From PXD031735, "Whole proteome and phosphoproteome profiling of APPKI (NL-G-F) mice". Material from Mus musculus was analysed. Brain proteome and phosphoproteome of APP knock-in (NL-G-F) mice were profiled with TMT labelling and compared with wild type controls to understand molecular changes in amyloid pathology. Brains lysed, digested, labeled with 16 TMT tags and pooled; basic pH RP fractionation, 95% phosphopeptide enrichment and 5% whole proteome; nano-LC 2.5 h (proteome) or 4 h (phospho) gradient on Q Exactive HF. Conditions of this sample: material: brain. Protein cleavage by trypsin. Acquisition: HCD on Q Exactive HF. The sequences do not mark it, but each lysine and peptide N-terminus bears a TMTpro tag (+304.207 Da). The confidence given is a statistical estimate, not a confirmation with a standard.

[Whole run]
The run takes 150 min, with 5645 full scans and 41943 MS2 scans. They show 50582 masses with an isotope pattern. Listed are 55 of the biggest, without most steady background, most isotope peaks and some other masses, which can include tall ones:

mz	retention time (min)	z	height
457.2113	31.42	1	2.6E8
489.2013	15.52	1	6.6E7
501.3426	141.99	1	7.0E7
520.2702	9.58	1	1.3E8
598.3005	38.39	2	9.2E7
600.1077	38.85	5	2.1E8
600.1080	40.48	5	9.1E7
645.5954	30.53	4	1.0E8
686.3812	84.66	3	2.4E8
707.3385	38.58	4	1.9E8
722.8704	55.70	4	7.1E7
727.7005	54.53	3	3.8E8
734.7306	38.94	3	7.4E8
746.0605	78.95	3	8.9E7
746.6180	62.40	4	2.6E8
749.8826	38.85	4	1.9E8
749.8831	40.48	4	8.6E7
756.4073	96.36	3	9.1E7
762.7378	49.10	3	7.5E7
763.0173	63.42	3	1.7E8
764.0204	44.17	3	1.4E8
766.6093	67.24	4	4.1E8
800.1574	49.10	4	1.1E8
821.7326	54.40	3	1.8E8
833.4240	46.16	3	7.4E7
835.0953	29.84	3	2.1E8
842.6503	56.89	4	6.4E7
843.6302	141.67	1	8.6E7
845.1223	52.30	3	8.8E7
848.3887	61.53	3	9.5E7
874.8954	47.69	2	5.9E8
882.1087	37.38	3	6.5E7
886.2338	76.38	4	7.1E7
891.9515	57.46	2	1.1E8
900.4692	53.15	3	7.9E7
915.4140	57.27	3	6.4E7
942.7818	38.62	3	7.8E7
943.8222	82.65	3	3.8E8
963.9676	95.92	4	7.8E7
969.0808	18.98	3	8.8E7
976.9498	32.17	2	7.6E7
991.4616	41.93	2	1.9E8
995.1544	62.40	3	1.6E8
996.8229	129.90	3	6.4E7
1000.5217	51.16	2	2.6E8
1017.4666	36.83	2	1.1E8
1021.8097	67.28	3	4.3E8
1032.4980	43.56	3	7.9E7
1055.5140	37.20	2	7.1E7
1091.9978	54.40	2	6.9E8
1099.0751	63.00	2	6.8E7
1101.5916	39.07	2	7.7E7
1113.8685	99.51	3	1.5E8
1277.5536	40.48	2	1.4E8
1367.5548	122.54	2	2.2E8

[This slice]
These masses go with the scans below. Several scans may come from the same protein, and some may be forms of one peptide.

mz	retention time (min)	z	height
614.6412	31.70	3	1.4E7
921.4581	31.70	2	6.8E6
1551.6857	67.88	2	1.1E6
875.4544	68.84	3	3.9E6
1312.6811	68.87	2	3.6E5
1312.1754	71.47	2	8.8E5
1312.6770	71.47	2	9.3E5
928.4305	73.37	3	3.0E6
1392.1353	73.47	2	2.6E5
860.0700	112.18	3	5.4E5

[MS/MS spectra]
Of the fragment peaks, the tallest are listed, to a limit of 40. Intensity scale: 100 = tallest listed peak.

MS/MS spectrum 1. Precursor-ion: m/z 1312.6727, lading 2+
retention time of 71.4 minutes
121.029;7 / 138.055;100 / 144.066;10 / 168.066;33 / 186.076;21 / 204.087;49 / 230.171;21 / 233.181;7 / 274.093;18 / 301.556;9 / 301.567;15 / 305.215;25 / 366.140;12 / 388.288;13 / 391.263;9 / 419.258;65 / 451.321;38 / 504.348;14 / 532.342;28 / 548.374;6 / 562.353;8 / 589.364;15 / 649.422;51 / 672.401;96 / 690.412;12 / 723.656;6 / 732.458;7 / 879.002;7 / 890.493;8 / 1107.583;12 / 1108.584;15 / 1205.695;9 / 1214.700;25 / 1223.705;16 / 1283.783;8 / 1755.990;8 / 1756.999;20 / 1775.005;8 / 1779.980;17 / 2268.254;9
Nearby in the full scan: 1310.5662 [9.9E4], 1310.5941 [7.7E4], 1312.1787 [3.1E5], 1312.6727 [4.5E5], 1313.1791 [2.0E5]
Proposed peptide: NLGT(ph)PTSSTPRPSIT(ph)PTK as its M+1 isotope [30%]; or NLGTPTSST(ph)PRPSIT(ph)PTK as its M+1 isotope [10%]; or NLGT(ph)PTSST(ph)PRPSITPTK as its M+1 isotope [5%]; or NLGTPT(ph)SSTPRPSIT(ph)PTK as its M+1 isotope [5%]; or something unlisted [50%]
Positional isomers that this scan does not fully resolve.
Source protein: Phospholipid transfer protein C2CD2L (C2cd2l, Q80X80), if the peptide is right
Assignments, taking the likeliest candidate:
121.029;7 <?> / 138.055;100 <?> / 144.066;10 <?> / 168.066;33 <?> / 186.076;21 <?> / 204.087;49 <?> / 230.171;21 <?> / 233.181;7 <?> / 274.093;18 <?> / 301.556;9 <?> / 301.567;15 <?> / 305.215;25 <intact tag> / 366.140;12 <?> / 388.288;13 <?> / 391.263;9 <a1> / 419.258;65 <b1> / 451.321;38 <y1> / 504.348;14 <a2> / 532.342;28 <b2> / 548.374;6 <?> / 562.353;8 <?> / 589.364;15 <b3> / 649.422;51 <y3> / 672.401;96 <b4-H3PO4> / 690.412;12 <?> / 723.656;6 <?> / 732.458;7 <y4-H3PO4> / 879.002;7 <?> / 890.493;8 <?> / 1107.583;12 <?> / 1108.584;15 <?> / 1205.695;9 <?> / 1214.700;25 <?> / 1223.705;16 <?> / 1283.783;8 <?> / 1755.990;8 <y14-H3PO4> / 1756.999;20 <y14-H3PO4 M+1> / 1775.005;8 <?> / 1779.980;17 <?> / 2268.254;9 <?>

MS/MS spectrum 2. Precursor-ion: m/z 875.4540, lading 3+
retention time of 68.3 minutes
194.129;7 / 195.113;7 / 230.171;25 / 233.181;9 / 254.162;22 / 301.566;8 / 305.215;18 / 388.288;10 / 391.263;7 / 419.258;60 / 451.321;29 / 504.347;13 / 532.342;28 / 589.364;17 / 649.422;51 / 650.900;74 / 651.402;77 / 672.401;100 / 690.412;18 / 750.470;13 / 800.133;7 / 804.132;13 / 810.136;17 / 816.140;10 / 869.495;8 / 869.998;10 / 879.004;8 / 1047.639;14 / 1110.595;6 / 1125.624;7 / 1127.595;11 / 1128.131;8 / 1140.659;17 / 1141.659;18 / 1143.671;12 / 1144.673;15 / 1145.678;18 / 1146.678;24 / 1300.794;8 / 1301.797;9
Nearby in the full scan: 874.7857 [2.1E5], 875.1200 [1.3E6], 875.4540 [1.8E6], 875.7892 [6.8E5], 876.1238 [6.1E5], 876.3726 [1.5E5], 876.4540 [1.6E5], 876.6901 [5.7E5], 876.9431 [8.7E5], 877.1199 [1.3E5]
Proposed peptide: NLGTPTS(ph)ST(ph)PRPSITPTK as its M+1 isotope [30%]; or NLGTPT(ph)SST(ph)PRPSITPTK as its M+1 isotope [30%]; or NLGTPTSS(ph)T(ph)PRPSITPTK as its M+1 isotope [15%]; or NLGT(ph)PTSST(ph)PRPSITPTK as its M+1 isotope [10%]; or something unlisted [15%]
Positional isomers that this scan does not fully resolve.
Source protein: Phospholipid transfer protein C2CD2L (C2cd2l, Q80X80)
Assignments, taking the likeliest candidate:
194.129;7 <?> / 195.113;7 <?> / 230.171;25 <?> / 233.181;9 <?> / 254.162;22 <int(PR)> / 301.566;8 <?> / 305.215;18 <intact tag> / 388.288;10 <?> / 391.263;7 <a1> / 419.258;60 <b1> / 451.321;29 <y1> / 504.347;13 <a2> / 532.342;28 <b2> / 589.364;17 <b3> / 649.422;51 <y3> / 650.900;74 <y9 2+> / 651.402;77 <y9 2+ M+1> / 672.401;100 <b4-H2O> / 690.412;18 <b4> / 750.470;13 <y4> / 800.133;7 <?> / 804.132;13 <?> / 810.136;17 <?> / 816.140;10 <?> / 869.495;8 <?> / 869.998;10 <?> / 879.004;8 <?> / 1047.639;14 <y7> / 1110.595;6 <?> / 1125.624;7 <?> / 1127.595;11 <?> / 1128.131;8 <?> / 1140.659;17 <?> / 1141.659;18 <?> / 1143.671;12 <?> / 1144.673;15 <?> / 1145.678;18 <?> / 1146.678;24 <?> / 1300.794;8 <y9> / 1301.797;9 <y9 M+1>

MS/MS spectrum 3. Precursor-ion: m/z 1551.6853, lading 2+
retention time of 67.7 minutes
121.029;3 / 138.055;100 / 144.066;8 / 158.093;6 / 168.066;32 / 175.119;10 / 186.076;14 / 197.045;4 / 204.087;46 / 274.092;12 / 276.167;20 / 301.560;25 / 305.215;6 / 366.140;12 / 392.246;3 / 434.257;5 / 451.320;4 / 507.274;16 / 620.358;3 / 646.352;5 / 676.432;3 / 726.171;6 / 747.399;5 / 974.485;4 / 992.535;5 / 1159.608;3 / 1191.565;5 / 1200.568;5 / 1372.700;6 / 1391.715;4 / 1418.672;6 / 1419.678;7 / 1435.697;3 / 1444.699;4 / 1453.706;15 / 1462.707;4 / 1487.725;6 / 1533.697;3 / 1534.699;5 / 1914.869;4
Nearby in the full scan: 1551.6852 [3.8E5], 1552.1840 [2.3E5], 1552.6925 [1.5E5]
Proposed peptide: SDISERPS(ph)VDDVESETGS(ph)TGALETR as its M+1 isotope [45%]; or SDISERPS(ph)VDDVESET(ph)GSTGALETR as its M+1 isotope [25%]; or SDISERPS(ph)VDDVES(ph)ETGSTGALETR as its M+1 isotope [10%]; or something unlisted [20%]
Positional isomers that this scan does not fully resolve.
Source protein: Phospholipid transfer protein C2CD2L (C2cd2l, Q80X80), if the peptide is right
Assignments, taking the likeliest candidate:
121.029;3 <?> / 138.055;100 <?> / 144.066;8 <?> / 158.093;6 <y1-NH3> / 168.066;32 <?> / 175.119;10 <y1> / 186.076;14 <?> / 197.045;4 <?> / 204.087;46 <?> / 274.092;12 <?> / 276.167;20 <y2> / 301.560;25 <?> / 305.215;6 <intact tag> / 366.140;12 <?> / 392.246;3 <b1> / 434.257;5 <?> / 451.320;4 <?> / 507.274;16 <b2> / 620.358;3 <b3> / 646.352;5 <y6> / 676.432;3 <?> / 726.171;6 <?> / 747.399;5 <y7> / 974.485;4 <y10-H3PO4> / 992.535;5 <b6> / 1159.608;3 <?> / 1191.565;5 <?> / 1200.568;5 <?> / 1372.700;6 <b10-H3PO4> / 1391.715;4 <?> / 1418.672;6 <y14-H3PO4> / 1419.678;7 <y14-H3PO4 M+1> / 1435.697;3 <?> / 1444.699;4 <?> / 1453.706;15 <?> / 1462.707;4 <?> / 1487.725;6 <b11-H3PO4> / 1533.697;3 <y15-H3PO4> / 1534.699;5 <y15-H3PO4 M+1> / 1914.869;4 <?>

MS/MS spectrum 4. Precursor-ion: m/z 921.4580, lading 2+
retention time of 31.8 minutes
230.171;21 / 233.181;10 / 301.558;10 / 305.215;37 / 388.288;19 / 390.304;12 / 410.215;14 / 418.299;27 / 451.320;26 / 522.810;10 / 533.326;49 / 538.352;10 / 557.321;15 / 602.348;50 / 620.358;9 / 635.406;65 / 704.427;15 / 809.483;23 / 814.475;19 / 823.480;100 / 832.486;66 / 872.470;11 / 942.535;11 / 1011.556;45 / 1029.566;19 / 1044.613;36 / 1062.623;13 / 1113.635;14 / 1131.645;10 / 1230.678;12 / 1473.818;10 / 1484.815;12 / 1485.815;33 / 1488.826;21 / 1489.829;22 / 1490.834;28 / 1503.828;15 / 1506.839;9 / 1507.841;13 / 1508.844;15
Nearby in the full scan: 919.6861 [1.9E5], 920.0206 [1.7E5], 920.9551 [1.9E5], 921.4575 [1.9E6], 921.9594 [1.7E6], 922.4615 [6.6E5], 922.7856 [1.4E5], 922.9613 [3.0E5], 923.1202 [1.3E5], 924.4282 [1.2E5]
Proposed peptide: LDS(ph)PSRS(ph)PSK [98%]
Source protein: Phospholipid transfer protein C2CD2L (C2cd2l, Q80X80)
Assignments:
230.171;21 <?> / 233.181;10 <?> / 301.558;10 <?> / 305.215;37 <intact tag> / 388.288;19 <?> / 390.304;12 <a1> / 410.215;14 <?> / 418.299;27 <b1> / 451.320;26 <y1> / 522.810;10 <y7-H3PO4 2+> / 533.326;49 <b2> / 538.352;10 <y2> / 557.321;15 <?> / 602.348;50 <b3-H3PO4> / 620.358;9 <?> / 635.406;65 <y3> / 704.427;15 <y4-H3PO4> / 809.483;23 <?> / 814.475;19 <?> / 823.480;100 <?> / 832.486;66 <?> / 872.470;11 <precursor-H3PO4 2+> / 942.535;11 <b6-H3PO4> / 1011.556;45 <?> / 1029.566;19 <?> / 1044.613;36 <y7-H3PO4> / 1062.623;13 <?> / 1113.635;14 <?> / 1131.645;10 <?> / 1230.678;12 <?> / 1473.818;10 <?> / 1484.815;12 <?> / 1485.815;33 <?> / 1488.826;21 <?> / 1489.829;22 <?> / 1490.834;28 <?> / 1503.828;15 <?> / 1506.839;9 <?> / 1507.841;13 <?> / 1508.844;15 <?>

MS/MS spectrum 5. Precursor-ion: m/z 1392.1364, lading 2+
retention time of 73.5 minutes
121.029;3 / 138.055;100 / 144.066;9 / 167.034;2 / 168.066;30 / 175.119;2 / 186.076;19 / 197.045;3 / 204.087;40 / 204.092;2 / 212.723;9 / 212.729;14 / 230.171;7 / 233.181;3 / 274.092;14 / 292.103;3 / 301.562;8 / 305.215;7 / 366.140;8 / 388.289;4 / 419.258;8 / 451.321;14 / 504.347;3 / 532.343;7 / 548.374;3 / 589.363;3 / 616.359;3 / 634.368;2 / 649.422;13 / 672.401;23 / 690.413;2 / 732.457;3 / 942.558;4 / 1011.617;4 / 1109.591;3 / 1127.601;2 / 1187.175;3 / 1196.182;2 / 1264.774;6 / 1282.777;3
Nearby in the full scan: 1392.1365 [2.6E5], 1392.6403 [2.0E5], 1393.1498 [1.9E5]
Proposed peptide: NLGTPT(ph)S(ph)ST(ph)PRPSIT(ph)PTK [15%]; or NLGTPT(ph)SS(ph)T(ph)PRPSIT(ph)PTK [15%]; or NLGTPTS(ph)S(ph)T(ph)PRPSIT(ph)PTK [10%]; or NLGT(ph)PTS(ph)ST(ph)PRPSIT(ph)PTK [10%]; or something unlisted [50%]
Positional isomers that this scan does not fully resolve.
Source protein: Phospholipid transfer protein C2CD2L (C2cd2l, Q80X80), if the peptide is right
Assignments, taking the likeliest candidate:
121.029;3 <?> / 138.055;100 <?> / 144.066;9 <?> / 167.034;2 <?> / 168.066;30 <?> / 175.119;2 <?> / 186.076;19 <?> / 197.045;3 <?> / 204.087;40 <?> / 204.092;2 <?> / 212.723;9 <?> / 212.729;14 <?> / 230.171;7 <?> / 233.181;3 <?> / 274.092;14 <?> / 292.103;3 <?> / 301.562;8 <?> / 305.215;7 <intact tag> / 366.140;8 <?> / 388.289;4 <?> / 419.258;8 <b1> / 451.321;14 <y1> / 504.347;3 <a2> / 532.343;7 <b2> / 548.374;3 <?> / 589.363;3 <b3> / 616.359;3 <?> / 634.368;2 <?> / 649.422;13 <y3> / 672.401;23 <b4-H2O> / 690.413;2 <b4> / 732.457;3 <y4-H3PO4> / 942.558;4 <?> / 1011.617;4 <?> / 1109.591;3 <y7-H2O> / 1127.601;2 <y7> / 1187.175;3 <?> / 1196.182;2 <?> / 1264.774;6 <?> / 1282.777;3 <y9-H3PO4>

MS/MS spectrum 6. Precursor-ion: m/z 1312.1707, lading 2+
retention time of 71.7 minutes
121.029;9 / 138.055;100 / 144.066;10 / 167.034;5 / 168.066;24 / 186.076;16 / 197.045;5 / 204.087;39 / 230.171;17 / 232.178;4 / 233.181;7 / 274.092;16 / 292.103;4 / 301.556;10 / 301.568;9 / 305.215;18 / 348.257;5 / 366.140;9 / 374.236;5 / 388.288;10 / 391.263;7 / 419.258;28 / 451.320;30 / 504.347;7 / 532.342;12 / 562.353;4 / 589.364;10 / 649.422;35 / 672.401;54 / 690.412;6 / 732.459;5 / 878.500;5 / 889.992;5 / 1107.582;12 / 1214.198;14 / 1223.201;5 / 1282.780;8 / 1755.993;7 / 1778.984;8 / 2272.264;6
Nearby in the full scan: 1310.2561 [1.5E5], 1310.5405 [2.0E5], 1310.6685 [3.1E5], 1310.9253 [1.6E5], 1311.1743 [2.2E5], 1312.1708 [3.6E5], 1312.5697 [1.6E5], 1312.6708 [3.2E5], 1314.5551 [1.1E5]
Proposed peptide: NLGT(ph)PTSSTPRPSIT(ph)PTK [75%]; or NLGT(ph)PTSSTPRPS(ph)ITPTK [5%]; or something unlisted [20%]
Positional isomers that this scan does not fully resolve.
Source protein: Phospholipid transfer protein C2CD2L (C2cd2l, Q80X80), if the peptide is right
Assignments, taking the likeliest candidate:
121.029;9 <?> / 138.055;100 <?> / 144.066;10 <?> / 167.034;5 <?> / 168.066;24 <?> / 186.076;16 <?> / 197.045;5 <?> / 204.087;39 <?> / 230.171;17 <?> / 232.178;4 <?> / 233.181;7 <?> / 274.092;16 <?> / 292.103;4 <?> / 301.556;10 <?> / 301.568;9 <?> / 305.215;18 <intact tag> / 348.257;5 <?> / 366.140;9 <?> / 374.236;5 <?> / 388.288;10 <?> / 391.263;7 <a1> / 419.258;28 <b1> / 451.320;30 <y1> / 504.347;7 <a2> / 532.342;12 <b2> / 562.353;4 <?> / 589.364;10 <b3> / 649.422;35 <y3> / 672.401;54 <b4-H3PO4> / 690.412;6 <?> / 732.459;5 <y4-H3PO4> / 878.500;5 <y14-H3PO4 2+> / 889.992;5 <?> / 1107.582;12 <?> / 1214.198;14 <?> / 1223.201;5 <?> / 1282.780;8 <y9-H3PO4> / 1755.993;7 <y14-H3PO4> / 1778.984;8 <?> / 2272.264;6 <?>

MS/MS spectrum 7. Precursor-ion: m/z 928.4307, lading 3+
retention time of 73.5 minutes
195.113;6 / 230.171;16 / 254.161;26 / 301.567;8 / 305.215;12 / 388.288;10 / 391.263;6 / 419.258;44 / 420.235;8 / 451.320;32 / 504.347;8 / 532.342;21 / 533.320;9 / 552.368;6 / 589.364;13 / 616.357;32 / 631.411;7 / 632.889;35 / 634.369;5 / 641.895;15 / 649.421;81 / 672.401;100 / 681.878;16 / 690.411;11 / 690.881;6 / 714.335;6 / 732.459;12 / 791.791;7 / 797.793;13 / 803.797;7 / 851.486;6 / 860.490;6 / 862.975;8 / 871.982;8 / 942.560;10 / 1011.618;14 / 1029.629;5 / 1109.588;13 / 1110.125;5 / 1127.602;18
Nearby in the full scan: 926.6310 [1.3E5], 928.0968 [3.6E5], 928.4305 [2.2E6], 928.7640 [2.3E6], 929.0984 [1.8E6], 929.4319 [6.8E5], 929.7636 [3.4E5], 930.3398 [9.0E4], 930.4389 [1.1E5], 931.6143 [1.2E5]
Proposed peptide: NLGTPT(ph)S(ph)ST(ph)PRPSIT(ph)PTK [25%]; or NLGTPTS(ph)S(ph)T(ph)PRPSIT(ph)PTK [15%]; or NLGTPT(ph)SS(ph)T(ph)PRPSIT(ph)PTK [15%]; or NLGT(ph)PTS(ph)ST(ph)PRPSIT(ph)PTK [10%]; or something unlisted [35%]
Positional isomers that this scan does not fully resolve.
Source protein: Phospholipid transfer protein C2CD2L (C2cd2l, Q80X80), if the peptide is right
Assignments, taking the likeliest candidate:
195.113;6 <?> / 230.171;16 <?> / 254.161;26 <int(PR)> / 301.567;8 <?> / 305.215;12 <intact tag> / 388.288;10 <?> / 391.263;6 <a1> / 419.258;44 <b1> / 420.235;8 <?> / 451.320;32 <y1> / 504.347;8 <a2> / 532.342;21 <b2> / 533.320;9 <?> / 552.368;6 <y2> / 589.364;13 <b3> / 616.357;32 <?> / 631.411;7 <y3-H2O> / 632.889;35 <?> / 634.369;5 <?> / 641.895;15 <y9-H3PO4 2+> / 649.421;81 <y3> / 672.401;100 <b4-H2O> / 681.878;16 <y9-H2O 2+> / 690.411;11 <b4> / 690.881;6 <y9 2+> / 714.335;6 <?> / 732.459;12 <y4-H3PO4> / 791.791;7 <?> / 797.793;13 <?> / 803.797;7 <?> / 851.486;6 <?> / 860.490;6 <?> / 862.975;8 <?> / 871.982;8 <?> / 942.560;10 <?> / 1011.618;14 <?> / 1029.629;5 <y7-H3PO4> / 1109.588;13 <y7-H2O> / 1110.125;5 <?> / 1127.602;18 <y7>

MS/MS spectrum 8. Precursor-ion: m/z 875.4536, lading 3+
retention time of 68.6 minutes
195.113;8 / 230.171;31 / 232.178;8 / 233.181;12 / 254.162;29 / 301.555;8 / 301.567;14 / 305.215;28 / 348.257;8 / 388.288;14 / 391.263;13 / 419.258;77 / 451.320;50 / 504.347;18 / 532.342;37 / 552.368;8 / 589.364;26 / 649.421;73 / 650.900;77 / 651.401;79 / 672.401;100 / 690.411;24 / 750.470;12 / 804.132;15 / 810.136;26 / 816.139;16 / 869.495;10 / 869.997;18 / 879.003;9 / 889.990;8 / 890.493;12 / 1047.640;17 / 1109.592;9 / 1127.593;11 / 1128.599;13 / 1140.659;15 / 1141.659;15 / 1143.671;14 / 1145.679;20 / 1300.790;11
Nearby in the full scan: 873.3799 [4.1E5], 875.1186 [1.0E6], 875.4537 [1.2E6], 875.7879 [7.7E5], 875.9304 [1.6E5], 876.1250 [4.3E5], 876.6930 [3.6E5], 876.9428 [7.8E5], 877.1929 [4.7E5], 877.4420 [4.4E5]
Proposed peptide: NLGTPTS(ph)ST(ph)PRPSITPTK as its M+1 isotope [30%]; or NLGTPT(ph)SST(ph)PRPSITPTK as its M+1 isotope [30%]; or NLGTPTSS(ph)T(ph)PRPSITPTK as its M+1 isotope [15%]; or NLGT(ph)PTSST(ph)PRPSITPTK as its M+1 isotope [10%]; or something unlisted [15%]
Positional isomers that this scan does not fully resolve.
Source protein: Phospholipid transfer protein C2CD2L (C2cd2l, Q80X80)
Assignments, taking the likeliest candidate:
195.113;8 <?> / 230.171;31 <?> / 232.178;8 <?> / 233.181;12 <?> / 254.162;29 <int(PR)> / 301.555;8 <?> / 301.567;14 <?> / 305.215;28 <intact tag> / 348.257;8 <?> / 388.288;14 <?> / 391.263;13 <a1> / 419.258;77 <b1> / 451.320;50 <y1> / 504.347;18 <a2> / 532.342;37 <b2> / 552.368;8 <y2> / 589.364;26 <b3> / 649.421;73 <y3> / 650.900;77 <y9 2+> / 651.401;79 <y9 2+ M+1> / 672.401;100 <b4-H2O> / 690.411;24 <b4> / 750.470;12 <y4> / 804.132;15 <?> / 810.136;26 <?> / 816.139;16 <?> / 869.495;10 <?> / 869.997;18 <?> / 879.003;9 <?> / 889.990;8 <?> / 890.493;12 <?> / 1047.640;17 <y7> / 1109.592;9 <?> / 1127.593;11 <?> / 1128.599;13 <?> / 1140.659;15 <?> / 1141.659;15 <?> / 1143.671;14 <?> / 1145.679;20 <?> / 1300.790;11 <y9>

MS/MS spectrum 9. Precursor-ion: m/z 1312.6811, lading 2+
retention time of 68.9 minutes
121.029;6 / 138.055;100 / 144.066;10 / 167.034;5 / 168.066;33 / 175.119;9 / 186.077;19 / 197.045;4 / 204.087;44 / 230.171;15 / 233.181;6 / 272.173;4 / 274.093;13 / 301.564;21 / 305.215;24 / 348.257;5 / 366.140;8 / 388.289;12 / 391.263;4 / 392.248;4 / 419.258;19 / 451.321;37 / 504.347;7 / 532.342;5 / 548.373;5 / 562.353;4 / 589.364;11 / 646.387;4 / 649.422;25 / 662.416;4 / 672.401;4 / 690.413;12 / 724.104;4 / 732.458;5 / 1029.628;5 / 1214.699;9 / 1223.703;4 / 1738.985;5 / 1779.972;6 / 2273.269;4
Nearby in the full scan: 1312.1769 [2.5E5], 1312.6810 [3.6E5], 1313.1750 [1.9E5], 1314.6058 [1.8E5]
Proposed peptide: NLGTPTSST(ph)PRPSIT(ph)PTK as its M+1 isotope [35%]; or NLGTPT(ph)SSTPRPSIT(ph)PTK as its M+1 isotope [15%]; or NLGTPTS(ph)STPRPSIT(ph)PTK as its M+1 isotope [15%]; or NLGTPTSS(ph)TPRPSIT(ph)PTK as its M+1 isotope [10%]; or something unlisted [25%]
Positional isomers that this scan does not fully resolve.
Source protein: Phospholipid transfer protein C2CD2L (C2cd2l, Q80X80), if the peptide is right
Assignments, taking the likeliest candidate:
121.029;6 <?> / 138.055;100 <?> / 144.066;10 <?> / 167.034;5 <?> / 168.066;33 <?> / 175.119;9 <?> / 186.077;19 <?> / 197.045;4 <?> / 204.087;44 <?> / 230.171;15 <?> / 233.181;6 <?> / 272.173;4 <?> / 274.093;13 <?> / 301.564;21 <?> / 305.215;24 <intact tag> / 348.257;5 <?> / 366.140;8 <?> / 388.289;12 <?> / 391.263;4 <a1> / 392.248;4 <?> / 419.258;19 <b1> / 451.321;37 <y1> / 504.347;7 <a2> / 532.342;5 <b2> / 548.373;5 <?> / 562.353;4 <?> / 589.364;11 <b3> / 646.387;4 <?> / 649.422;25 <y3> / 662.416;4 <a4> / 672.401;4 <b4-H2O> / 690.413;12 <b4> / 724.104;4 <?> / 732.458;5 <y4-H3PO4> / 1029.628;5 <y7-H3PO4> / 1214.699;9 <?> / 1223.703;4 <?> / 1738.985;5 <?> / 1779.972;6 <?> / 2273.269;4 <?>

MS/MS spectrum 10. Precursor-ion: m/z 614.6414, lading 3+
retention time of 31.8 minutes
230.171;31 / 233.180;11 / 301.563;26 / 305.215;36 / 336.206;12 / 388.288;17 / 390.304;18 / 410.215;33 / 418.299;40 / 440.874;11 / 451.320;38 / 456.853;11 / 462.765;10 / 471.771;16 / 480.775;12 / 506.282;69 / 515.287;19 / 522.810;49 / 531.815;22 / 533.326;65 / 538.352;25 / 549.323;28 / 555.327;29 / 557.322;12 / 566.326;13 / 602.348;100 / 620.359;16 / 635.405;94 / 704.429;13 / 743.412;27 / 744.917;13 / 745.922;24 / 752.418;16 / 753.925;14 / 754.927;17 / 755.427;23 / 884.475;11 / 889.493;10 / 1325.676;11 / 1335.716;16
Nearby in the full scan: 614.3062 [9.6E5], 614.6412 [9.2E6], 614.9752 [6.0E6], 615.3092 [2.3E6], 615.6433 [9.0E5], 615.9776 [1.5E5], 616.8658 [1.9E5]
The same neutral mass as scan 4, at another charge and at about the same time. Shared peaks include scan 4's b1, b2, y1, y2 and y3.
Proposed peptide: LDS(ph)PSRS(ph)PSK [90%]; or LDSPS(ph)RS(ph)PSK [10%]
Positional isomers that this scan does not fully resolve.
Source protein: Phospholipid transfer protein C2CD2L (C2cd2l, Q80X80)
Assignments, taking the likeliest candidate:
230.171;31 <?> / 233.180;11 <?> / 301.563;26 <?> / 305.215;36 <intact tag> / 336.206;12 <?> / 388.288;17 <?> / 390.304;18 <a1> / 410.215;33 <?> / 418.299;40 <b1> / 440.874;11 <?> / 451.320;38 <y1> / 456.853;11 <?> / 462.765;10 <?> / 471.771;16 <b6-H3PO4 2+> / 480.775;12 <?> / 506.282;69 <?> / 515.287;19 <?> / 522.810;49 <y7-H3PO4 2+> / 531.815;22 <?> / 533.326;65 <b2> / 538.352;25 <y2> / 549.323;28 <?> / 555.327;29 <?> / 557.322;12 <?> / 566.326;13 <?> / 602.348;100 <b3-H3PO4> / 620.359;16 <?> / 635.405;94 <y3> / 704.429;13 <y4-H3PO4> / 743.412;27 <?> / 744.917;13 <?> / 745.922;24 <?> / 752.418;16 <?> / 753.925;14 <?> / 754.927;17 <?> / 755.427;23 <?> / 884.475;11 <?> / 889.493;10 <?> / 1325.676;11 <?> / 1335.716;16 <?>

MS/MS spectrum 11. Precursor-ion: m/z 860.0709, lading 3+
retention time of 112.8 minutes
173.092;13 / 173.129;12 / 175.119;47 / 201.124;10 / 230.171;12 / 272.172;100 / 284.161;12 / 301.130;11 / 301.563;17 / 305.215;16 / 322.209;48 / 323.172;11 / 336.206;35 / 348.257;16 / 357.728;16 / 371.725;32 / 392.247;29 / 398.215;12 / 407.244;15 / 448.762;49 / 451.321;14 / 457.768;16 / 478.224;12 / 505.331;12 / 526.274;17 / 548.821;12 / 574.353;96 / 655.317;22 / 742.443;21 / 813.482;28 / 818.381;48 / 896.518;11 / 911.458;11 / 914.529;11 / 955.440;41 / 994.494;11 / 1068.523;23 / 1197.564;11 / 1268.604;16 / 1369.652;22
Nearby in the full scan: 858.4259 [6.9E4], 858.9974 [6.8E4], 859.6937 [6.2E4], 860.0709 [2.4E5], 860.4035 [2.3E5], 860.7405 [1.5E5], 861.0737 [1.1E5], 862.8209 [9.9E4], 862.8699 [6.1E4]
Proposed peptide: SLS(ph)PAATVTAELHYEQGS(ph)PR [99%]
Source protein: Phospholipid transfer protein C2CD2L (C2cd2l, Q80X80)
Assignments:
173.092;13 <int(AT)> / 173.129;12 <int(TV-CO)> / 175.119;47 <y1> / 201.124;10 <int(TV)> / 230.171;12 <?> / 272.172;100 <y2> / 284.161;12 <?> / 301.130;11 <int(HY)> / 301.563;17 <?> / 305.215;16 <intact tag> / 322.209;48 <?> / 323.172;11 <?> / 336.206;35 <?> / 348.257;16 <?> / 357.728;16 <?> / 371.725;32 <?> / 392.247;29 <b1> / 398.215;12 <y4-H3PO4> / 407.244;15 <?> / 448.762;49 <?> / 451.321;14 <?> / 457.768;16 <?> / 478.224;12 <y8-H3PO4 2+> / 505.331;12 <b2> / 526.274;17 <y5-H3PO4> / 548.821;12 <?> / 574.353;96 <b3-H3PO4> / 655.317;22 <y6-H3PO4> / 742.443;21 <b5-H3PO4> / 813.482;28 <b6-H3PO4> / 818.381;48 <y7-H3PO4> / 896.518;11 <?> / 911.458;11 <b6> / 914.529;11 <b7-H3PO4> / 955.440;41 <y8-H3PO4> / 994.494;11 <b7-H2O> / 1068.523;23 <y9-H3PO4> / 1197.564;11 <y10-H3PO4> / 1268.604;16 <y11-H3PO4> / 1369.652;22 <y12-H3PO4>

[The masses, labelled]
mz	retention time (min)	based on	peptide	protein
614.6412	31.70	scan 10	LDS(ph)PSRS(ph)PSK (site uncertain)	C2cd2l
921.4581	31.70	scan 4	LDS(ph)PSRS(ph)PSK	C2cd2l
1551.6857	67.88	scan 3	SDISERPS(ph)VDDVESETGS(ph)TGALETR as its M+1 isotope (only a guess)	C2cd2l, if the peptide is right
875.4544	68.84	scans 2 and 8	NLGTPTS(ph)ST(ph)PRPSITPTK as its M+1 isotope (site uncertain)	C2cd2l
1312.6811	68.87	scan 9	NLGTPTSST(ph)PRPSIT(ph)PTK as its M+1 isotope (only a guess)	C2cd2l, if the peptide is right
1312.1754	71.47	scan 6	NLGT(ph)PTSSTPRPSIT(ph)PTK (uncertain)	C2cd2l, if the peptide is right
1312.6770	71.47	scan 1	NLGT(ph)PTSSTPRPSIT(ph)PTK as its M+1 isotope (only a guess)	C2cd2l, if the peptide is right
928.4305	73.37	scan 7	NLGTPT(ph)S(ph)ST(ph)PRPSIT(ph)PTK (only a guess)	C2cd2l, if the peptide is right
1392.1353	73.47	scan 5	NLGTPT(ph)S(ph)ST(ph)PRPSIT(ph)PTK (only a guess)	C2cd2l, if the peptide is right
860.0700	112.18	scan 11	SLS(ph)PAATVTAELHYEQGS(ph)PR	C2cd2l

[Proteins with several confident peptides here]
- Scans 2, 4, 8, 10 and 11: 3 peptides of Phospholipid transfer protein C2CD2L (C2cd2l, Q80X80). These scans cover residues 394-431 and 462-471 of its 706 residues. Scans 1, 3, 5, 6, 7 and 9 may belong here too.